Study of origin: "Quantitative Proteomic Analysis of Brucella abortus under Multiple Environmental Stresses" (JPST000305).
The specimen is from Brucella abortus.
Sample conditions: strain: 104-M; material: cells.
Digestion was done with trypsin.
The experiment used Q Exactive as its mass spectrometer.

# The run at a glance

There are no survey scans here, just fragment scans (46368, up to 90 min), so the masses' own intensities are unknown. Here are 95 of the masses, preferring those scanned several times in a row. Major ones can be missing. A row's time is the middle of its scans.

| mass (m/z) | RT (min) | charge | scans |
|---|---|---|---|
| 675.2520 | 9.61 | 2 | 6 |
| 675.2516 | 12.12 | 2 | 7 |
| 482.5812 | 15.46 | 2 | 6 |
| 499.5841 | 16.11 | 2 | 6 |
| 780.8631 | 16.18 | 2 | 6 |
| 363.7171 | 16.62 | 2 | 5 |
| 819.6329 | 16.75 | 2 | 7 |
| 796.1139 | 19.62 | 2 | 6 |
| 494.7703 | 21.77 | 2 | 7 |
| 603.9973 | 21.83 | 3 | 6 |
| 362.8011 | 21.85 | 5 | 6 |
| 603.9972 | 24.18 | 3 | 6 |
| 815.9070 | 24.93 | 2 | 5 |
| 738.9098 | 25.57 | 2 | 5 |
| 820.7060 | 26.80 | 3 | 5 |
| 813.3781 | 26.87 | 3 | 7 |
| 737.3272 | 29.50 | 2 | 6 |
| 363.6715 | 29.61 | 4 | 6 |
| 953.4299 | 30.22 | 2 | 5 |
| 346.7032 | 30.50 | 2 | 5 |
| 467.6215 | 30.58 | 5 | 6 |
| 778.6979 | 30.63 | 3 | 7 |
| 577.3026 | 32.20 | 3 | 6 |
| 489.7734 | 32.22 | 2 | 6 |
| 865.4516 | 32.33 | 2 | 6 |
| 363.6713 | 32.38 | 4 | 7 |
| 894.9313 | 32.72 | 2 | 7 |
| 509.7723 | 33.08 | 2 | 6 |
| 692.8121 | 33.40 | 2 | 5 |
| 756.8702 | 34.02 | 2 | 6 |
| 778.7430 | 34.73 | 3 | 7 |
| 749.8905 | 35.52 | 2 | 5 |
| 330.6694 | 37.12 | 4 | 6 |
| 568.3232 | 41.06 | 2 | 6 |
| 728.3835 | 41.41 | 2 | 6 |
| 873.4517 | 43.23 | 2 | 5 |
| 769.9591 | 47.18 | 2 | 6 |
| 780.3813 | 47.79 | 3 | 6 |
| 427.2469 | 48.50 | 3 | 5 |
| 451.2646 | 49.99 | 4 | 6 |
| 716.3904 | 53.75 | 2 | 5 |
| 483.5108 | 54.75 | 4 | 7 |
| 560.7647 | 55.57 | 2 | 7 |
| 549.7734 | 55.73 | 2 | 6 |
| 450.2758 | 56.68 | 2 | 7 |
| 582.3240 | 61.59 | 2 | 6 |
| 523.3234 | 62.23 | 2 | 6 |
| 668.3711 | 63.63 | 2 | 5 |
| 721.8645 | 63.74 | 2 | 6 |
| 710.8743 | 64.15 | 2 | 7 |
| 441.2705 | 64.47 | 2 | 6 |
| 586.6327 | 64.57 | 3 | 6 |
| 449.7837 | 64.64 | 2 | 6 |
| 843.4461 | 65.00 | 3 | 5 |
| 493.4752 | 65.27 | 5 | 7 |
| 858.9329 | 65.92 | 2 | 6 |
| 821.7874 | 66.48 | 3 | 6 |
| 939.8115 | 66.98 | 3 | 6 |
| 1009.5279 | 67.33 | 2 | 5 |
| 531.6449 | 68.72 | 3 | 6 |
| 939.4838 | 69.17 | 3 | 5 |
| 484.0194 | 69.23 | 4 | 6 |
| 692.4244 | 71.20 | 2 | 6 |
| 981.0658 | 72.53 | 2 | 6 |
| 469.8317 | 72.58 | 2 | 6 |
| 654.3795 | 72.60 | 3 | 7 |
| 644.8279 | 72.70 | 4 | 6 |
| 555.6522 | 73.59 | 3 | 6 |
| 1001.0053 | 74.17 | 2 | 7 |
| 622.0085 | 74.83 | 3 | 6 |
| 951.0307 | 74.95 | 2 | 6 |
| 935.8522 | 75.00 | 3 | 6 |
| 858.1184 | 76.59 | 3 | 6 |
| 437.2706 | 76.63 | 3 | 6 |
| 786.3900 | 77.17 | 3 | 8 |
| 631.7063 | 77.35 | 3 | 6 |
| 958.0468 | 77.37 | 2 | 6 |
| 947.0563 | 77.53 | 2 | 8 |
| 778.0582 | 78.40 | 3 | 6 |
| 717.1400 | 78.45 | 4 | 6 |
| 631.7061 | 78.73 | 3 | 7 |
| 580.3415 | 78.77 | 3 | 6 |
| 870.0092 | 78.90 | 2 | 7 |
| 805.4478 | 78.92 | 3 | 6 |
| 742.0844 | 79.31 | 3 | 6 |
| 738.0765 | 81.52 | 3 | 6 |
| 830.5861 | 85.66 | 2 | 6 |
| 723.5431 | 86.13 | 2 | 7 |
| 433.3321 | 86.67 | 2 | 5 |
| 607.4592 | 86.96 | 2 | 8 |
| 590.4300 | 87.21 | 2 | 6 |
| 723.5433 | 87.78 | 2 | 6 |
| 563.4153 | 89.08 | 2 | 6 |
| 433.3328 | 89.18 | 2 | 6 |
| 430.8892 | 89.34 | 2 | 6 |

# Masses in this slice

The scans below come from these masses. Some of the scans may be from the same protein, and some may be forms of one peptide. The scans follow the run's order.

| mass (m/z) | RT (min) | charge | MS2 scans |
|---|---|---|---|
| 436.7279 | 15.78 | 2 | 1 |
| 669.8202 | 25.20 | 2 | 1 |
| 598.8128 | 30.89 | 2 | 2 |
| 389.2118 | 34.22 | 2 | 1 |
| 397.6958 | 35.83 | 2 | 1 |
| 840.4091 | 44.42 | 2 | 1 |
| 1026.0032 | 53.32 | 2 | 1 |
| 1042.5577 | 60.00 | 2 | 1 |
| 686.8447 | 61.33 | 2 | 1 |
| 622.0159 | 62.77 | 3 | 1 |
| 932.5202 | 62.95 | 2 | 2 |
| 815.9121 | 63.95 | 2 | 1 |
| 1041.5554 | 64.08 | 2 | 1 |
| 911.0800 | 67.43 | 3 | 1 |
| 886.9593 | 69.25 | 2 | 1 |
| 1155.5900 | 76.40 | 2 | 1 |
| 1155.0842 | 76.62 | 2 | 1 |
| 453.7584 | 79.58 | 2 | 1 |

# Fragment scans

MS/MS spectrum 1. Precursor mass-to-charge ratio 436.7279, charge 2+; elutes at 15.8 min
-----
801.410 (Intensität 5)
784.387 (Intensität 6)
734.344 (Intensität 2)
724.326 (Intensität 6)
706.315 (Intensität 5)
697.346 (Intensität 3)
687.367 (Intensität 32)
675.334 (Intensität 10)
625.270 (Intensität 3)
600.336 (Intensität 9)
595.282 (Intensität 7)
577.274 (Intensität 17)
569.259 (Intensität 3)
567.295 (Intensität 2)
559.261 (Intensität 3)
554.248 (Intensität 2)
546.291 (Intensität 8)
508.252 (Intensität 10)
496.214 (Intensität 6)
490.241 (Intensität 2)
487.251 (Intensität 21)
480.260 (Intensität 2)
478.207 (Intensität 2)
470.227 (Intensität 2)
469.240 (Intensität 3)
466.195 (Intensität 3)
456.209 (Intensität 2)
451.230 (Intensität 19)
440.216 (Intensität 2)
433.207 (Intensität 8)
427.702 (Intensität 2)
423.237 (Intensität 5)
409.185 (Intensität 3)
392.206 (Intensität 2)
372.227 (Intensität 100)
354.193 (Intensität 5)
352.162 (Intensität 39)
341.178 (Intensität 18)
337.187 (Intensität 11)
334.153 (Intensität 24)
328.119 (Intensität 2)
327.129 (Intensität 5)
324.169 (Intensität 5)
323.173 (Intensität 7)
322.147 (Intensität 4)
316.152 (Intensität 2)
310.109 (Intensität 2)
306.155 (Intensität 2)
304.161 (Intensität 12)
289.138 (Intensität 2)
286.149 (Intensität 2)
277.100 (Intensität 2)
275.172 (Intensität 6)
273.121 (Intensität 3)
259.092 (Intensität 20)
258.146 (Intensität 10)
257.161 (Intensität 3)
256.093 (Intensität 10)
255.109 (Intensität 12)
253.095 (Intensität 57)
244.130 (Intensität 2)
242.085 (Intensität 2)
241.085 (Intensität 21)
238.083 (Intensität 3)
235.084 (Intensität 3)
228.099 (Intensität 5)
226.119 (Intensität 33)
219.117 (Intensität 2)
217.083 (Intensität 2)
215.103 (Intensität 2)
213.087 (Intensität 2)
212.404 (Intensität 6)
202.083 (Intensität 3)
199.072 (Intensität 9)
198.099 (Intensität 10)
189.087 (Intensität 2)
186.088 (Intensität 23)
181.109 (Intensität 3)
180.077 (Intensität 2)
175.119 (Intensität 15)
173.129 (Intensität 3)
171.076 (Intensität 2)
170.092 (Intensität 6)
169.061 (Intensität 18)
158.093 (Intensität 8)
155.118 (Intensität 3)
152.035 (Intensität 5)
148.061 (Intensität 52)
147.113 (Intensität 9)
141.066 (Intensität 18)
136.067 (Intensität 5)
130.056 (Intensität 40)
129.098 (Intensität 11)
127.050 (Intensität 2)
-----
Leading candidate: ANSLDPQK (99%)
Annotation: y3 at 372.227, y6 at 687.367, b2 at 186.088, y4 at 487.251, b2-NH3 at 169.061, b3-H2O at 255.109, b3-NH3 at 256.093, y2-NH3 at 258.146, y1 at 147.113, y5 at 600.336, a2 at 158.093, y7-NH3 at 784.387, y2 at 275.172, y7 at 801.410, b3 at 273.121, y4-H2O at 469.240, y2-H2O at 257.161, y4-NH3 at 470.227, y7-H2O^2+ at 392.206, internal SLD at 316.152, y4^2+ at 244.130
Likely also present: HDVVGSEE (2+, m/z 436.19): y1 at 148.061, b2 at 253.095, b3 at 352.162, b4 at 451.230, b5 at 508.252, b6 at 595.282, b7 at 724.326

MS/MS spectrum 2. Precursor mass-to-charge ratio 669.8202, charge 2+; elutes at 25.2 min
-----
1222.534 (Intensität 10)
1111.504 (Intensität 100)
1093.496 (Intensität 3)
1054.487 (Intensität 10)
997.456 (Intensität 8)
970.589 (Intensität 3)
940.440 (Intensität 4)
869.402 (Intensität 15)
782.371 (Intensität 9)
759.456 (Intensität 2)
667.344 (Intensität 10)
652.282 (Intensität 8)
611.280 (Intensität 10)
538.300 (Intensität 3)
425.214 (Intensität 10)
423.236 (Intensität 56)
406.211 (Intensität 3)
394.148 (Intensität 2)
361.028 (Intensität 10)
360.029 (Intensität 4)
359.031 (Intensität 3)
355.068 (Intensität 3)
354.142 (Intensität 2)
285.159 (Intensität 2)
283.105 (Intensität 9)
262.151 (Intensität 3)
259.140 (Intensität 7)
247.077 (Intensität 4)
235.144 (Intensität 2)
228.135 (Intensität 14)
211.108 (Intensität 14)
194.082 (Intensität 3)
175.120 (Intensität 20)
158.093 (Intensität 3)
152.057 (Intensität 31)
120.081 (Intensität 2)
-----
Leading candidate: VQGGGASDEIYSR (99%)
Annotation: y11 at 1111.504, y1 at 175.120, y7 at 869.402, b2-NH3 at 211.108, b2 at 228.135, y10 at 1054.487, y12-H2O^2+ at 611.280, y5 at 667.344, y3 at 425.214, y12-NH3 at 1222.534, y6 at 782.371, y9 at 997.456, y8 at 940.440, y1-NH3 at 158.093, y4 at 538.300, y11-H2O at 1093.496, y2 at 262.151, b3 at 285.159

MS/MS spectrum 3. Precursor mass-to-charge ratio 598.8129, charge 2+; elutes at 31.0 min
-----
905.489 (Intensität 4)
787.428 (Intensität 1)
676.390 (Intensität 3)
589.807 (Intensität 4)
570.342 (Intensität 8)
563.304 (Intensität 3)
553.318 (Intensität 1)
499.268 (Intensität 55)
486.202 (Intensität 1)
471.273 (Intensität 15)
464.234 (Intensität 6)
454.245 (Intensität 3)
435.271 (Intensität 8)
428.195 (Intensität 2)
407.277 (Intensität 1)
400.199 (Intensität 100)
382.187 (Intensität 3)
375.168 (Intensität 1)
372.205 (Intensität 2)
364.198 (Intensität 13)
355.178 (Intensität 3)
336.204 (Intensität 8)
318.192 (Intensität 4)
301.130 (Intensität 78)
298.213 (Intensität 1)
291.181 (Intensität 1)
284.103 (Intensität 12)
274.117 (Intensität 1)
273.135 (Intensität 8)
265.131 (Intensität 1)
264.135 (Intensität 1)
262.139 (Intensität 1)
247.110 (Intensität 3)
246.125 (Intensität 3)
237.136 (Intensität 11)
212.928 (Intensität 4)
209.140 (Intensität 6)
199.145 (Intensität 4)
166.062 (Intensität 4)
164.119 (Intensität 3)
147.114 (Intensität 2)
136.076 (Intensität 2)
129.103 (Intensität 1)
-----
Leading candidate: QYTQLVTTDK (90%)
Annotation: y4 at 464.234, y8 at 905.489, precursor-H2O^2+ at 589.807, y5 at 563.304, y6 at 676.390, immonium Y at 136.076, y1 at 147.114, a2 at 264.135, y7-NH3 at 787.428, y1-H2O at 129.103, y2 at 262.139, b2-H2O at 274.117, b3-H2O at 375.168

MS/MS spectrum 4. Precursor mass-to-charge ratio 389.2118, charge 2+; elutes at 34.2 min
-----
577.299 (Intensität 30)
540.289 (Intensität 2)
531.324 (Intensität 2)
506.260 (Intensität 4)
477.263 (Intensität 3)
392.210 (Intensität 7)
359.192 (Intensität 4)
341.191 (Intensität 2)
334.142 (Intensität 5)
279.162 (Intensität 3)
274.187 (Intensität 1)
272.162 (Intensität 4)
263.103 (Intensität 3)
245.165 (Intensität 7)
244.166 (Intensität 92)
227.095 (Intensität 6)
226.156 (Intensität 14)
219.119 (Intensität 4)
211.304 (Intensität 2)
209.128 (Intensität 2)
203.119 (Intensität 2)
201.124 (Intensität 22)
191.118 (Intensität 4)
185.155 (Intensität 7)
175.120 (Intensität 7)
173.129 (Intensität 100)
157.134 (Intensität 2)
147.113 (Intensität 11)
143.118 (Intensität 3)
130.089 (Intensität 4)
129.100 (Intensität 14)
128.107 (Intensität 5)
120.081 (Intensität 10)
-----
Leading candidate: SLAFDPK (99%)
Annotation: a2 at 173.129, y2 at 244.166, y5 at 577.299, b2 at 201.124, y2-H2O at 226.156, y1 at 147.113, immonium F at 120.081, internal AFD at 334.142, y1-NH3 at 130.089, y3 at 359.192, y4 at 506.260, b3 at 272.162, internal FD at 263.103

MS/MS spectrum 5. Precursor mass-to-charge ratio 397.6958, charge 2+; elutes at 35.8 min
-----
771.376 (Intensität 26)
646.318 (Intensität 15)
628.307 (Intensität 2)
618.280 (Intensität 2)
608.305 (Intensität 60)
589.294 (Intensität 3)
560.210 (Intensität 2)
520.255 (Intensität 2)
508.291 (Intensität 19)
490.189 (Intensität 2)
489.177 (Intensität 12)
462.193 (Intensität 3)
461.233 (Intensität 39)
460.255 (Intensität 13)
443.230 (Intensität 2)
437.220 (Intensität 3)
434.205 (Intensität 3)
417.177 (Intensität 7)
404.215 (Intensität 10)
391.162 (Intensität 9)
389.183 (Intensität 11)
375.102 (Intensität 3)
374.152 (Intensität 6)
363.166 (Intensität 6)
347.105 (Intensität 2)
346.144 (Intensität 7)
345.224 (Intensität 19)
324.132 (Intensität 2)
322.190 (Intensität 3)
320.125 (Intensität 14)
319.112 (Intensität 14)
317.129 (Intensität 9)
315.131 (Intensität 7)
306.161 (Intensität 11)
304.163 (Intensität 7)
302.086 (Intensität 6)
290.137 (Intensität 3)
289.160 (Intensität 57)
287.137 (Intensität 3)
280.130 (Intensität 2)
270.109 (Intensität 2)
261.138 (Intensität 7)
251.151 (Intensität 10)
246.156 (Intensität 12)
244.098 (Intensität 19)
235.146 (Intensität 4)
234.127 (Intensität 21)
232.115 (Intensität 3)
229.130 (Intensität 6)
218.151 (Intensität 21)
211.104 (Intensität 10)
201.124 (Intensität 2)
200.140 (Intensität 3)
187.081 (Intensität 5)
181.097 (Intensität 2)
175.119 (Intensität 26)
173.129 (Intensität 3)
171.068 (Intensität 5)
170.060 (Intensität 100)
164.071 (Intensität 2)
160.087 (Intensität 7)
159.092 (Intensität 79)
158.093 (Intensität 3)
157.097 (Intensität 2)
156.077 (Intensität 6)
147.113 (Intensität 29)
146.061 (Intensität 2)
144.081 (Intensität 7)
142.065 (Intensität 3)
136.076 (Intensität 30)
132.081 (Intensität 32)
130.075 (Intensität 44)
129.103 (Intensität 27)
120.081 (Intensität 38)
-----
Leading candidate: WFGDAAK (99%)
Annotation: immonium W at 159.092, y6 at 608.305, y5 at 461.233, immonium F at 120.081, y1 at 147.113, y1-H2O at 129.103, y2 at 218.151, internal FGD at 320.125, precursor-NH3^2+ at 389.183, a2 at 306.161, y4 at 404.215, internal FGDA at 391.162, internal GDAA at 315.131, y2-H2O at 200.140, y2-NH3 at 201.124, y5-H2O at 443.230

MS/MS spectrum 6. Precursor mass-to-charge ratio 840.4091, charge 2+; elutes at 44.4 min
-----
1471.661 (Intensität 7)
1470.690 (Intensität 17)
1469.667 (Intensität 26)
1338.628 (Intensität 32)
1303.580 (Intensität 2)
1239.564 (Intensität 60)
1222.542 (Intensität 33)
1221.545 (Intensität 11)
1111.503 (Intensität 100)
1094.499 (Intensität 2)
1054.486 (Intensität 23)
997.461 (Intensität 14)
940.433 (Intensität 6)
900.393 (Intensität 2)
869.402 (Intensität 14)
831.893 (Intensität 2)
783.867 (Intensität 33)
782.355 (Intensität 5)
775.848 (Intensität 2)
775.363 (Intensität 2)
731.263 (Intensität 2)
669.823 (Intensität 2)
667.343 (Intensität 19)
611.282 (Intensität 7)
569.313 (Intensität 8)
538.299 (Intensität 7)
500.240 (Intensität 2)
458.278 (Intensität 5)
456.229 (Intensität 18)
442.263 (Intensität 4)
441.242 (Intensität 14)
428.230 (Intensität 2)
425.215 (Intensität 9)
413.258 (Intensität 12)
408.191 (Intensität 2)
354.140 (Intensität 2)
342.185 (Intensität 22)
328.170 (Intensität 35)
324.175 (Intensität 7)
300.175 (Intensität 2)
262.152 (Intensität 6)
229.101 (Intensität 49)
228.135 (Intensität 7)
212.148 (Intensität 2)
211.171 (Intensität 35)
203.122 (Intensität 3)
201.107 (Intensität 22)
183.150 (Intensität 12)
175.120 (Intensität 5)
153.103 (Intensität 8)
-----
Compared with scan 2, the neutral mass is about 341.18 Da heavier. The peaks in common include scan 2's y3, y4, y5, y7, y8, y9, y10 and y11. Shifted by that mass: that scan's b2 to 569.313 (b5 here).
Leading candidate: IPMVQGGGASDEIYSR (99%)
Annotation: y11 at 1111.503, y12 at 1239.564, internal PM at 229.101, internal PMV at 328.170, y15^2+ at 783.867, y12-NH3 at 1222.542, y13 at 1338.628, y14 at 1469.667, y10 at 1054.486, internal PM-CO at 201.107, b3 at 342.185, y5 at 667.343, internal PMVQ at 456.229, y9 at 997.461, y7 at 869.402, a2 at 183.150, y12-H2O at 1221.545, y3 at 425.215, b5 at 569.313, b3-H2O at 324.175, y4 at 538.299, y12-H2O^2+ at 611.282, internal VQ at 228.135, y8 at 940.433, y2 at 262.152, y1 at 175.120, y3-NH3 at 408.191, precursor-NH3^2+ at 831.893, y13^2+ at 669.823

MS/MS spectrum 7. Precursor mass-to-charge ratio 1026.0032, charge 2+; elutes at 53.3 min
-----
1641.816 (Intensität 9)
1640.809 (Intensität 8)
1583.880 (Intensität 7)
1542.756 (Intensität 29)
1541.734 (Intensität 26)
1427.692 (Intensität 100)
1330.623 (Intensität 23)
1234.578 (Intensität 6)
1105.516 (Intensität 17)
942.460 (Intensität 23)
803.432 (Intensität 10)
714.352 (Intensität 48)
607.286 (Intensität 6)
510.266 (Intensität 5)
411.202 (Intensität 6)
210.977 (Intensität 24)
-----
Leading candidate: GPAGQVNPPQYPMPAWNAR (90%)
Annotation: y12 at 1427.692, y12^2+ at 714.352, y13 at 1541.734, y11 at 1330.623, y8 at 942.460, y9 at 1105.516, y14 iso1 at 1641.816, y14 at 1640.809, b5 at 411.202, b7-NH3 at 607.286, b6 at 510.266

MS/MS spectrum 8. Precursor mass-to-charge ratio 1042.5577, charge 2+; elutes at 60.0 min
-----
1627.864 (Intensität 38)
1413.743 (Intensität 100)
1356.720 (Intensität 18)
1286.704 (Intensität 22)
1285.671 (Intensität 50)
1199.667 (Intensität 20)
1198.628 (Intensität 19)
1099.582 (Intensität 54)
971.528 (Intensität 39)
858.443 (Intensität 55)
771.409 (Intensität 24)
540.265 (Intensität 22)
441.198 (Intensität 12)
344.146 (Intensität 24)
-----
Leading candidate: EDVITLGASVQLSGPVANTGR (90%)
Annotation: y15 at 1413.743, y9 at 858.443, y11 at 1099.582, y13 at 1285.671, y10 at 971.528, y17 at 1627.864, y8 at 771.409, b3 at 344.146, b5-H2O at 540.265, y14 at 1356.720

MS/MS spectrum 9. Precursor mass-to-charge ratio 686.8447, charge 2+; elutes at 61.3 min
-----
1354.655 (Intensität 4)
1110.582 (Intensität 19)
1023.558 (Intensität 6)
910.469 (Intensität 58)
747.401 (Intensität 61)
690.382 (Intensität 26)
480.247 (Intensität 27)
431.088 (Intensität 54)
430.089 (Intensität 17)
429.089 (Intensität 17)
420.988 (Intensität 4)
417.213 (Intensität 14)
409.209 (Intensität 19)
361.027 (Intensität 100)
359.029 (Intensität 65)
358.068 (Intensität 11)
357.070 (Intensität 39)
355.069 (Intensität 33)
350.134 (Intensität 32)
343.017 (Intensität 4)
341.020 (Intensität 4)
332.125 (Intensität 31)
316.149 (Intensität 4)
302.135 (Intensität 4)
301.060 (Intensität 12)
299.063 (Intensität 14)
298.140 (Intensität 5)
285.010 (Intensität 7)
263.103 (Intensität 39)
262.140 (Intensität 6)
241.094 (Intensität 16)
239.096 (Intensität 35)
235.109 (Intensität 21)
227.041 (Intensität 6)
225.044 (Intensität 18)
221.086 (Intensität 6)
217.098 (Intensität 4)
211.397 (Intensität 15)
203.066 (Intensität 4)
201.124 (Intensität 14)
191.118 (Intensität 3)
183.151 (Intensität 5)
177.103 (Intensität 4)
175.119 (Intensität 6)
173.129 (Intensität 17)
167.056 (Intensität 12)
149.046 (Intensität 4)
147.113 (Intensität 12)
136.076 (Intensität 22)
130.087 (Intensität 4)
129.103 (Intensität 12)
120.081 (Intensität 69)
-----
Leading candidate: FDSLYGPIAFDK (99%)
Annotation: immonium F at 120.081, y7 at 747.401, y8 at 910.469, b2 at 263.103, b3 at 350.134, b3-H2O at 332.125, y4 at 480.247, y6 at 690.382, immonium Y at 136.076, a2 at 235.109, y3 at 409.209, y10 at 1110.582, internal SL-CO at 173.129, internal SL at 201.124, y1-H2O at 129.103, y1 at 147.113, y9 at 1023.558, y2 at 262.140, internal DSL-H2O at 298.140, y1-NH3 at 130.087, internal DSL at 316.149, internal DS at 203.066

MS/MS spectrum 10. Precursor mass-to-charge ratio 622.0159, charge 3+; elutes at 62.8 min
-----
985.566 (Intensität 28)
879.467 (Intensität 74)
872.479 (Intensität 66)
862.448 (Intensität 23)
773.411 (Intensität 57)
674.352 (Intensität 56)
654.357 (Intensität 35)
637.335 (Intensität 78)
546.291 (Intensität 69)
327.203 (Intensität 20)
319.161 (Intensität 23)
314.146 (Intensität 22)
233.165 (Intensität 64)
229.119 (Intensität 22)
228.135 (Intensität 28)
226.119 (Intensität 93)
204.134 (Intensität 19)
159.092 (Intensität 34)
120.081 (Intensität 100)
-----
Leading candidate: QGQINLPQIVVQVQDGK (99%)
Annotation: internal PQ at 226.119, b6-NH3 at 637.335, b8 at 879.467, y5 at 546.291, y8 at 872.479, y7 at 773.411, y6 at 674.352, b6 at 654.357, internal IN at 228.135, y9 at 985.566, b8-NH3 at 862.448, y3 at 319.161, b3 at 314.146, internal VVQ at 327.203, y2 at 204.134

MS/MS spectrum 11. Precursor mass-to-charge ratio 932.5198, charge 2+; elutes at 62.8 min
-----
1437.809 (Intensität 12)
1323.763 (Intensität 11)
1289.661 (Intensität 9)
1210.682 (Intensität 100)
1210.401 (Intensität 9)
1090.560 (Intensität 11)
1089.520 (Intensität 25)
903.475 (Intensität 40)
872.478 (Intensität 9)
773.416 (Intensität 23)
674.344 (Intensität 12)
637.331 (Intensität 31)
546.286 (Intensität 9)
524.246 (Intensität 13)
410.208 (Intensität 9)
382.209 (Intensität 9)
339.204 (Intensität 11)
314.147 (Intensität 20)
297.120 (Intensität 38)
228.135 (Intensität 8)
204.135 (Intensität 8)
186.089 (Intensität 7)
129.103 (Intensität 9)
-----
The same neutral mass as scan 10, at another charge and at about the same time. Recurring here: scan 10's b3, y2, y5, y6, y7 and y8.
Leading candidate: QGQINLPQIVVQVQDGK (99%)
Annotation: y11 at 1210.682, b3-NH3 at 297.120, b6-NH3 at 637.331, y7 at 773.416, b3 at 314.147, b5-NH3 at 524.246, y13 at 1437.809, y6 at 674.344, internal LPQ at 339.204, y12 at 1323.763, y8 at 872.478, y5 at 546.286, y1-H2O at 129.103, b4-NH3 at 410.208, internal IN at 228.135, y2 at 204.135, b2 at 186.089

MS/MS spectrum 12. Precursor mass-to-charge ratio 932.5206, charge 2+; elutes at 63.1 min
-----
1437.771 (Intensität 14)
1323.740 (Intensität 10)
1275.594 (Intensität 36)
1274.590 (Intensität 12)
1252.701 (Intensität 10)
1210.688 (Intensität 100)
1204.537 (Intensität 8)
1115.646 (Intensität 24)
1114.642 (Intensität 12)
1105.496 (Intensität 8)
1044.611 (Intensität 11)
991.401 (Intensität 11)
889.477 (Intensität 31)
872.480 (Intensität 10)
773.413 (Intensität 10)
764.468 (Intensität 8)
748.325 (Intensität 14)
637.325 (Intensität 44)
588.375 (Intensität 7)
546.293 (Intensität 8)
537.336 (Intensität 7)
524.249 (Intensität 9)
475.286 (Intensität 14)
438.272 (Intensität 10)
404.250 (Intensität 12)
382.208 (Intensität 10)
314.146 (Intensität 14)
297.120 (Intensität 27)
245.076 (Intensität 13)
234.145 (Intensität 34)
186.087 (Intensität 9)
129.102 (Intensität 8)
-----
Same neutral mass as scan 10, at another charge and at about the same time. Shared peaks include that scan's b3, y5, y7 and y8.
Leading candidate: QGQINLPQIVVQVQDGK (90%)
Annotation: y11 at 1210.688, b6-NH3 at 637.325, b3-NH3 at 297.120, b3 at 314.146, internal INLP at 438.272, y7 at 773.413, y12 at 1323.740, y8 at 872.480, b5-NH3 at 524.249, b2 at 186.087, y5 at 546.293, y1-H2O at 129.102, internal PQIVV at 537.336

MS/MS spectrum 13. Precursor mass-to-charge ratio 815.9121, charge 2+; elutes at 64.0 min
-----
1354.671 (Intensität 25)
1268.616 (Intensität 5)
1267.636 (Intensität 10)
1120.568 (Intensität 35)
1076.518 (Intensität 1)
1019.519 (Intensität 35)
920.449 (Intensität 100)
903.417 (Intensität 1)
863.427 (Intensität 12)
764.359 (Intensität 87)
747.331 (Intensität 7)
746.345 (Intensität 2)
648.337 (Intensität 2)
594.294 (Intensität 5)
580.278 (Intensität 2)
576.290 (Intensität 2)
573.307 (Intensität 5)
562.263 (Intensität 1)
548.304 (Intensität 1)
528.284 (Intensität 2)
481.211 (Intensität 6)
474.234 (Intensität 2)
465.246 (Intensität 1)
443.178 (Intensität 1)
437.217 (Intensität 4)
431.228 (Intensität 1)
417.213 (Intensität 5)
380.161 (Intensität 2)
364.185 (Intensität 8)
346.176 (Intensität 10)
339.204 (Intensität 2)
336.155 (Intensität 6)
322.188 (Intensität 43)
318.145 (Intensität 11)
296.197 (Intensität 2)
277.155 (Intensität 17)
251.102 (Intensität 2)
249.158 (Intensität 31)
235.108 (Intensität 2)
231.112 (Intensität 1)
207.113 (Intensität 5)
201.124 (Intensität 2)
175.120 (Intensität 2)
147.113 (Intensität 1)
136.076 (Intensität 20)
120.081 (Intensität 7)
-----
Leading candidate: LYSFTVGVPTEDFR (99%)
Annotation: y8 at 920.449, y6 at 764.359, y2 at 322.188, y10 at 1120.568, y9 at 1019.519, a2 at 249.158, y12 at 1354.671, immonium Y at 136.076, b2 at 277.155, y7 at 863.427, internal SFT-H2O at 318.145, b3-H2O at 346.176, y11 at 1267.636, b3 at 364.185, y6-NH3 at 747.331, immonium F at 120.081, internal SFT at 336.155, internal SF-CO at 207.113, b5-H2O at 594.294, y3 at 437.217, internal SF at 235.108, y1 at 175.120, y6-H2O at 746.345, internal TV at 201.124, internal YS at 251.102, internal PTED at 443.178, y8-NH3 at 903.417

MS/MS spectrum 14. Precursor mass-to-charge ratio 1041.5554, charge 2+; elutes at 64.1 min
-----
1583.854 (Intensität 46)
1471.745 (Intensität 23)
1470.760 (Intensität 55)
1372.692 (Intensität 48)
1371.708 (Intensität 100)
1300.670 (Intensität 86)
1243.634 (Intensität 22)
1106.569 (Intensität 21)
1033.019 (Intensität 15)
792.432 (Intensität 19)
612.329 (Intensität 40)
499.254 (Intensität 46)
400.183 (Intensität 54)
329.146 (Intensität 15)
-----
Leading candidate: NVDAVLVAGHETEVLNFVR (90%)
Annotation: y12 at 1371.708, y11 at 1300.670, y13 at 1470.760, b4 at 400.183, y14 at 1583.854, b5 at 499.254, b6 at 612.329, y10 at 1243.634, y9 at 1106.569, y14^2+ at 792.432, precursor-NH3^2+ at 1033.019, b3 at 329.146

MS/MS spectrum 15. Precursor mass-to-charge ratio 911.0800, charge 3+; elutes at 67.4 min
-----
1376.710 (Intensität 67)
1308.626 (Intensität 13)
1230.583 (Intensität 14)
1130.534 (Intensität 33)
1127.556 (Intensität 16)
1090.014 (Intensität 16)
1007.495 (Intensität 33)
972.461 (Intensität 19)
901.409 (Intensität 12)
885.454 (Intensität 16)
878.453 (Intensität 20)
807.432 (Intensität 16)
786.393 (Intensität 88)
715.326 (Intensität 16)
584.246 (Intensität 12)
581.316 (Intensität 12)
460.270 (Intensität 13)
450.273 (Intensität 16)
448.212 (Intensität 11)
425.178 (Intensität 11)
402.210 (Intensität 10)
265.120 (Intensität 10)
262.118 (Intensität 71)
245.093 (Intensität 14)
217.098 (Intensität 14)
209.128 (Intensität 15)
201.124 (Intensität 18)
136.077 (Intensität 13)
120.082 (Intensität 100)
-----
Leading candidate: FNYEPDYHAASGASDVEAFAEAIEK (90%)
Annotation: immonium F at 120.082, b2 at 262.118, y9 at 1007.495, y8 at 878.453, y7 at 807.432, b2-NH3 at 245.093, y12 at 1308.626, immonium Y at 136.077, y4 at 460.270, b3 at 425.178

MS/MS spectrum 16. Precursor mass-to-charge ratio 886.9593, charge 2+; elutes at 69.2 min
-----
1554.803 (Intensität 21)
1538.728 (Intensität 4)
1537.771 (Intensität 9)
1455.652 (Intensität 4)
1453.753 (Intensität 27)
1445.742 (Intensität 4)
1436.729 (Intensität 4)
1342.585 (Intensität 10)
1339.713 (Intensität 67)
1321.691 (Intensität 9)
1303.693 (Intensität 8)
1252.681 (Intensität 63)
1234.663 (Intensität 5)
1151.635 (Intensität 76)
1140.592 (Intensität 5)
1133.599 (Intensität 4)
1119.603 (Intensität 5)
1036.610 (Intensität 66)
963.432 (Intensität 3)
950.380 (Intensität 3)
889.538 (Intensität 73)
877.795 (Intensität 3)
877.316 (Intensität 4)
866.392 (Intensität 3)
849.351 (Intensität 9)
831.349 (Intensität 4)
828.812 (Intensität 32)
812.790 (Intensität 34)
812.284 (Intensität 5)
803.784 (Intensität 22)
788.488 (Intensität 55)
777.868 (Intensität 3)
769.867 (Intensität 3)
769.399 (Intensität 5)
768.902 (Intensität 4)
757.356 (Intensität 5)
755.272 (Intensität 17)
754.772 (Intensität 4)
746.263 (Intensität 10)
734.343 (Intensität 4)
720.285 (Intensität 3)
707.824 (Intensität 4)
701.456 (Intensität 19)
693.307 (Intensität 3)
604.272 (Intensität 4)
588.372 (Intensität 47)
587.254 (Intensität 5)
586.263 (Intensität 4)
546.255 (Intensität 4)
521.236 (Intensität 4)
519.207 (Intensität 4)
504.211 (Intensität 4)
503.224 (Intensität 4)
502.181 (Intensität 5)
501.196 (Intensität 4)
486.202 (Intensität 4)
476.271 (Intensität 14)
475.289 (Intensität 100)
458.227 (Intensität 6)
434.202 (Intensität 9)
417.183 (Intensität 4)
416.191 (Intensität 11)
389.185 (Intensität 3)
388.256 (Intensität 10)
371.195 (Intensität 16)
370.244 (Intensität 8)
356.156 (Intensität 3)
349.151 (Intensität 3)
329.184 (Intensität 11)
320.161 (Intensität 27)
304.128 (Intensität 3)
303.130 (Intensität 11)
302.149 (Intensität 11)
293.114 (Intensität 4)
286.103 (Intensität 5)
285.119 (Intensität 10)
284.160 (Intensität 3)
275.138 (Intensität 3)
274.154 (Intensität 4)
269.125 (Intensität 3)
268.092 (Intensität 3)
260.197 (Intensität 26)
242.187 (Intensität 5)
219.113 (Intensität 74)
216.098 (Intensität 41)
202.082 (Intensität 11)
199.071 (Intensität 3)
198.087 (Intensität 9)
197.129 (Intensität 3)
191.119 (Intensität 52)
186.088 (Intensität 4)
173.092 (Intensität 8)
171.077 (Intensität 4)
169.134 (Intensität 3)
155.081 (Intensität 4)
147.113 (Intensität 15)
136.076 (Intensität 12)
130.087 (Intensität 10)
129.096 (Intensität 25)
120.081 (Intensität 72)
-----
Leading candidate: FATNSTDFTSLISQIK (99%)
Annotation: y4 at 475.289, y10 at 1151.635, b2 at 219.113, y8 at 889.538, immonium F at 120.081, y12 at 1339.713, y9 at 1036.610, y11 at 1252.681, y7 at 788.488, a2 at 191.119, y5 at 588.372, internal TN at 216.098, y13 at 1453.753, b3 at 320.161, y2 at 260.197, y14 at 1554.803, y6 at 701.456, y1 at 147.113, internal TNS at 303.130, internal NS at 202.082, b3-H2O at 302.149, internal ISQ at 329.184, b4-H2O at 416.191, internal TNS-H2O at 285.119, y3 at 388.256, y1-NH3 at 130.087, b4 at 434.202, y14-NH3 at 1537.771, y12-H2O at 1321.691, internal TN-H2O at 198.087, internal AT at 173.092, y3-H2O at 370.244, y2-H2O at 242.187, y14-NH3^2+ at 769.399, y11-H2O at 1234.663, y14-H2O^2+ at 768.902, y13-NH3 at 1436.729, b5 at 521.236, b5-H2O at 503.224, b6-H2O at 604.272, internal AT-H2O at 155.081, b5-NH3 at 504.211, b7-NH3 at 720.285

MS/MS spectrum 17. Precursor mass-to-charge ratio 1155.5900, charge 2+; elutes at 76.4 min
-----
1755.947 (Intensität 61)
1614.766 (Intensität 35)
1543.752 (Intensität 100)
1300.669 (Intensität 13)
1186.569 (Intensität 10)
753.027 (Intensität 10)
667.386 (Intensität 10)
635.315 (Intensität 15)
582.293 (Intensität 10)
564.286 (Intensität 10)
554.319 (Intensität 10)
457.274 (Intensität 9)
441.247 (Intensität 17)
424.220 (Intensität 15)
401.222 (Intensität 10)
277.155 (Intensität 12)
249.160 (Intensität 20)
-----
Leading candidate: YIFGTLAPASNYFGSTVEMLK selected as M+1 (90%)
Annotation: y14 at 1543.752, y15 at 1614.766, a2 at 249.160, b3 at 424.220, b2 at 277.155, b5-H2O at 564.286, b5 at 582.293

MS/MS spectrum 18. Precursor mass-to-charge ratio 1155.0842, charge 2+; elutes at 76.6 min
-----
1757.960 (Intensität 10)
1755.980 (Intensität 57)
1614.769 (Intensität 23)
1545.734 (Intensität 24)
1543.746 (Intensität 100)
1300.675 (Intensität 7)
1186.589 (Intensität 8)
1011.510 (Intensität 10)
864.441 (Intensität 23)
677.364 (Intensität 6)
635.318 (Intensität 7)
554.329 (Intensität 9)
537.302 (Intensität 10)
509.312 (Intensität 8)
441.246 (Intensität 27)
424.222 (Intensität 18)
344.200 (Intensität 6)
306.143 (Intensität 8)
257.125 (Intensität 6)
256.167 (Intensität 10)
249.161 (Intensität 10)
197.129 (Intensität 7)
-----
Leading candidate: YIFGTLAPASNYFGSTVEMLK (90%)
Annotation: y14 at 1543.746, y15 at 1614.769, y8 at 864.441, b3 at 424.222, y9 at 1011.510, a2 at 249.161, internal FGT at 306.143, b6-H2O at 677.364

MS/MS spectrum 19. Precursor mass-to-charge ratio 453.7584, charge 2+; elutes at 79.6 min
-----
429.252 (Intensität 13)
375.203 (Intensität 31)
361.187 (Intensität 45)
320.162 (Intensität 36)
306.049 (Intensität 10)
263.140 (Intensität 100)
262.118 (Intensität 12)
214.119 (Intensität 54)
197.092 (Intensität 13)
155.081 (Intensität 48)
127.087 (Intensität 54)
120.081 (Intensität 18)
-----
Leading candidate: VNFLLGPF (98%)
Annotation: y2 at 263.140, internal GP-CO at 127.087, b2 at 214.119, internal GP at 155.081, b3 at 361.187, y3 at 320.162, internal NFL at 375.203, immonium F at 120.081, b2-NH3 at 197.092, internal NF at 262.118

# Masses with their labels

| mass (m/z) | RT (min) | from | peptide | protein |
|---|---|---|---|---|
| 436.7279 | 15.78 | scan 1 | ANSLDPQK | BruAb2_1129 |
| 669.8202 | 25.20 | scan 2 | VQGGGASDEIYSR | BruAb2_1129 |
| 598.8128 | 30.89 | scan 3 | QYTQLVTTDK | BruAb2_1129 |
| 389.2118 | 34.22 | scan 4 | SLAFDPK | BruAb2_1129 |
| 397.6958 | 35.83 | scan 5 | WFGDAAK | BruAb2_1129 |
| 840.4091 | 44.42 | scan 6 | IPMVQGGGASDEIYSR | BruAb2_1129 |
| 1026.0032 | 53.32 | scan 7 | GPAGQVNPPQYPMPAWNAR | BruAb2_1129 |
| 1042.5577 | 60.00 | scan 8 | EDVITLGASVQLSGPVANTGR | BruAb2_1129 |
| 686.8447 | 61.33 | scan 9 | FDSLYGPIAFDK | BruAb2_1129 |
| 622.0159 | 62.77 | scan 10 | QGQINLPQIVVQVQDGK | BruAb2_1129 |
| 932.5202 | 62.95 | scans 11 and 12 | QGQINLPQIVVQVQDGK | BruAb2_1129 |
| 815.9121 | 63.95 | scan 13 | LYSFTVGVPTEDFR | BruAb2_1129 |
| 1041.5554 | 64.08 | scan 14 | NVDAVLVAGHETEVLNFVR | BruAb2_1129 |
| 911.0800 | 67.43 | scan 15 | FNYEPDYHAASGASDVEAFAEAIEK | BruAb2_1129 |
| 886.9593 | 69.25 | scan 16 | FATNSTDFTSLISQIK | BruAb2_1129 |
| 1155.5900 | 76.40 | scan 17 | YIFGTLAPASNYFGSTVEMLK selected as M+1 | BruAb2_1129 |
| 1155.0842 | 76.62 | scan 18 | YIFGTLAPASNYFGSTVEMLK | BruAb2_1129 |
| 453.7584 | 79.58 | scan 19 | VNFLLGPF | BruAb2_1129 |

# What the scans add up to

- Scans 1, 2, 3, 4, 5, 6, 7, 8, 9, 10, 11, 12, 13, 14, 15, 16, 17, 18 and 19: 16 peptides of Leu/Ile/Val-binding protein homolog 5 (BruAb2_1129, Q576D4). These scans cover residues 30-50, 95-112, 129-144, 148-168, 211-226, 229-247, 251-271, 297-303, 312-344, 354-382 and 388-406 of its 406 residues.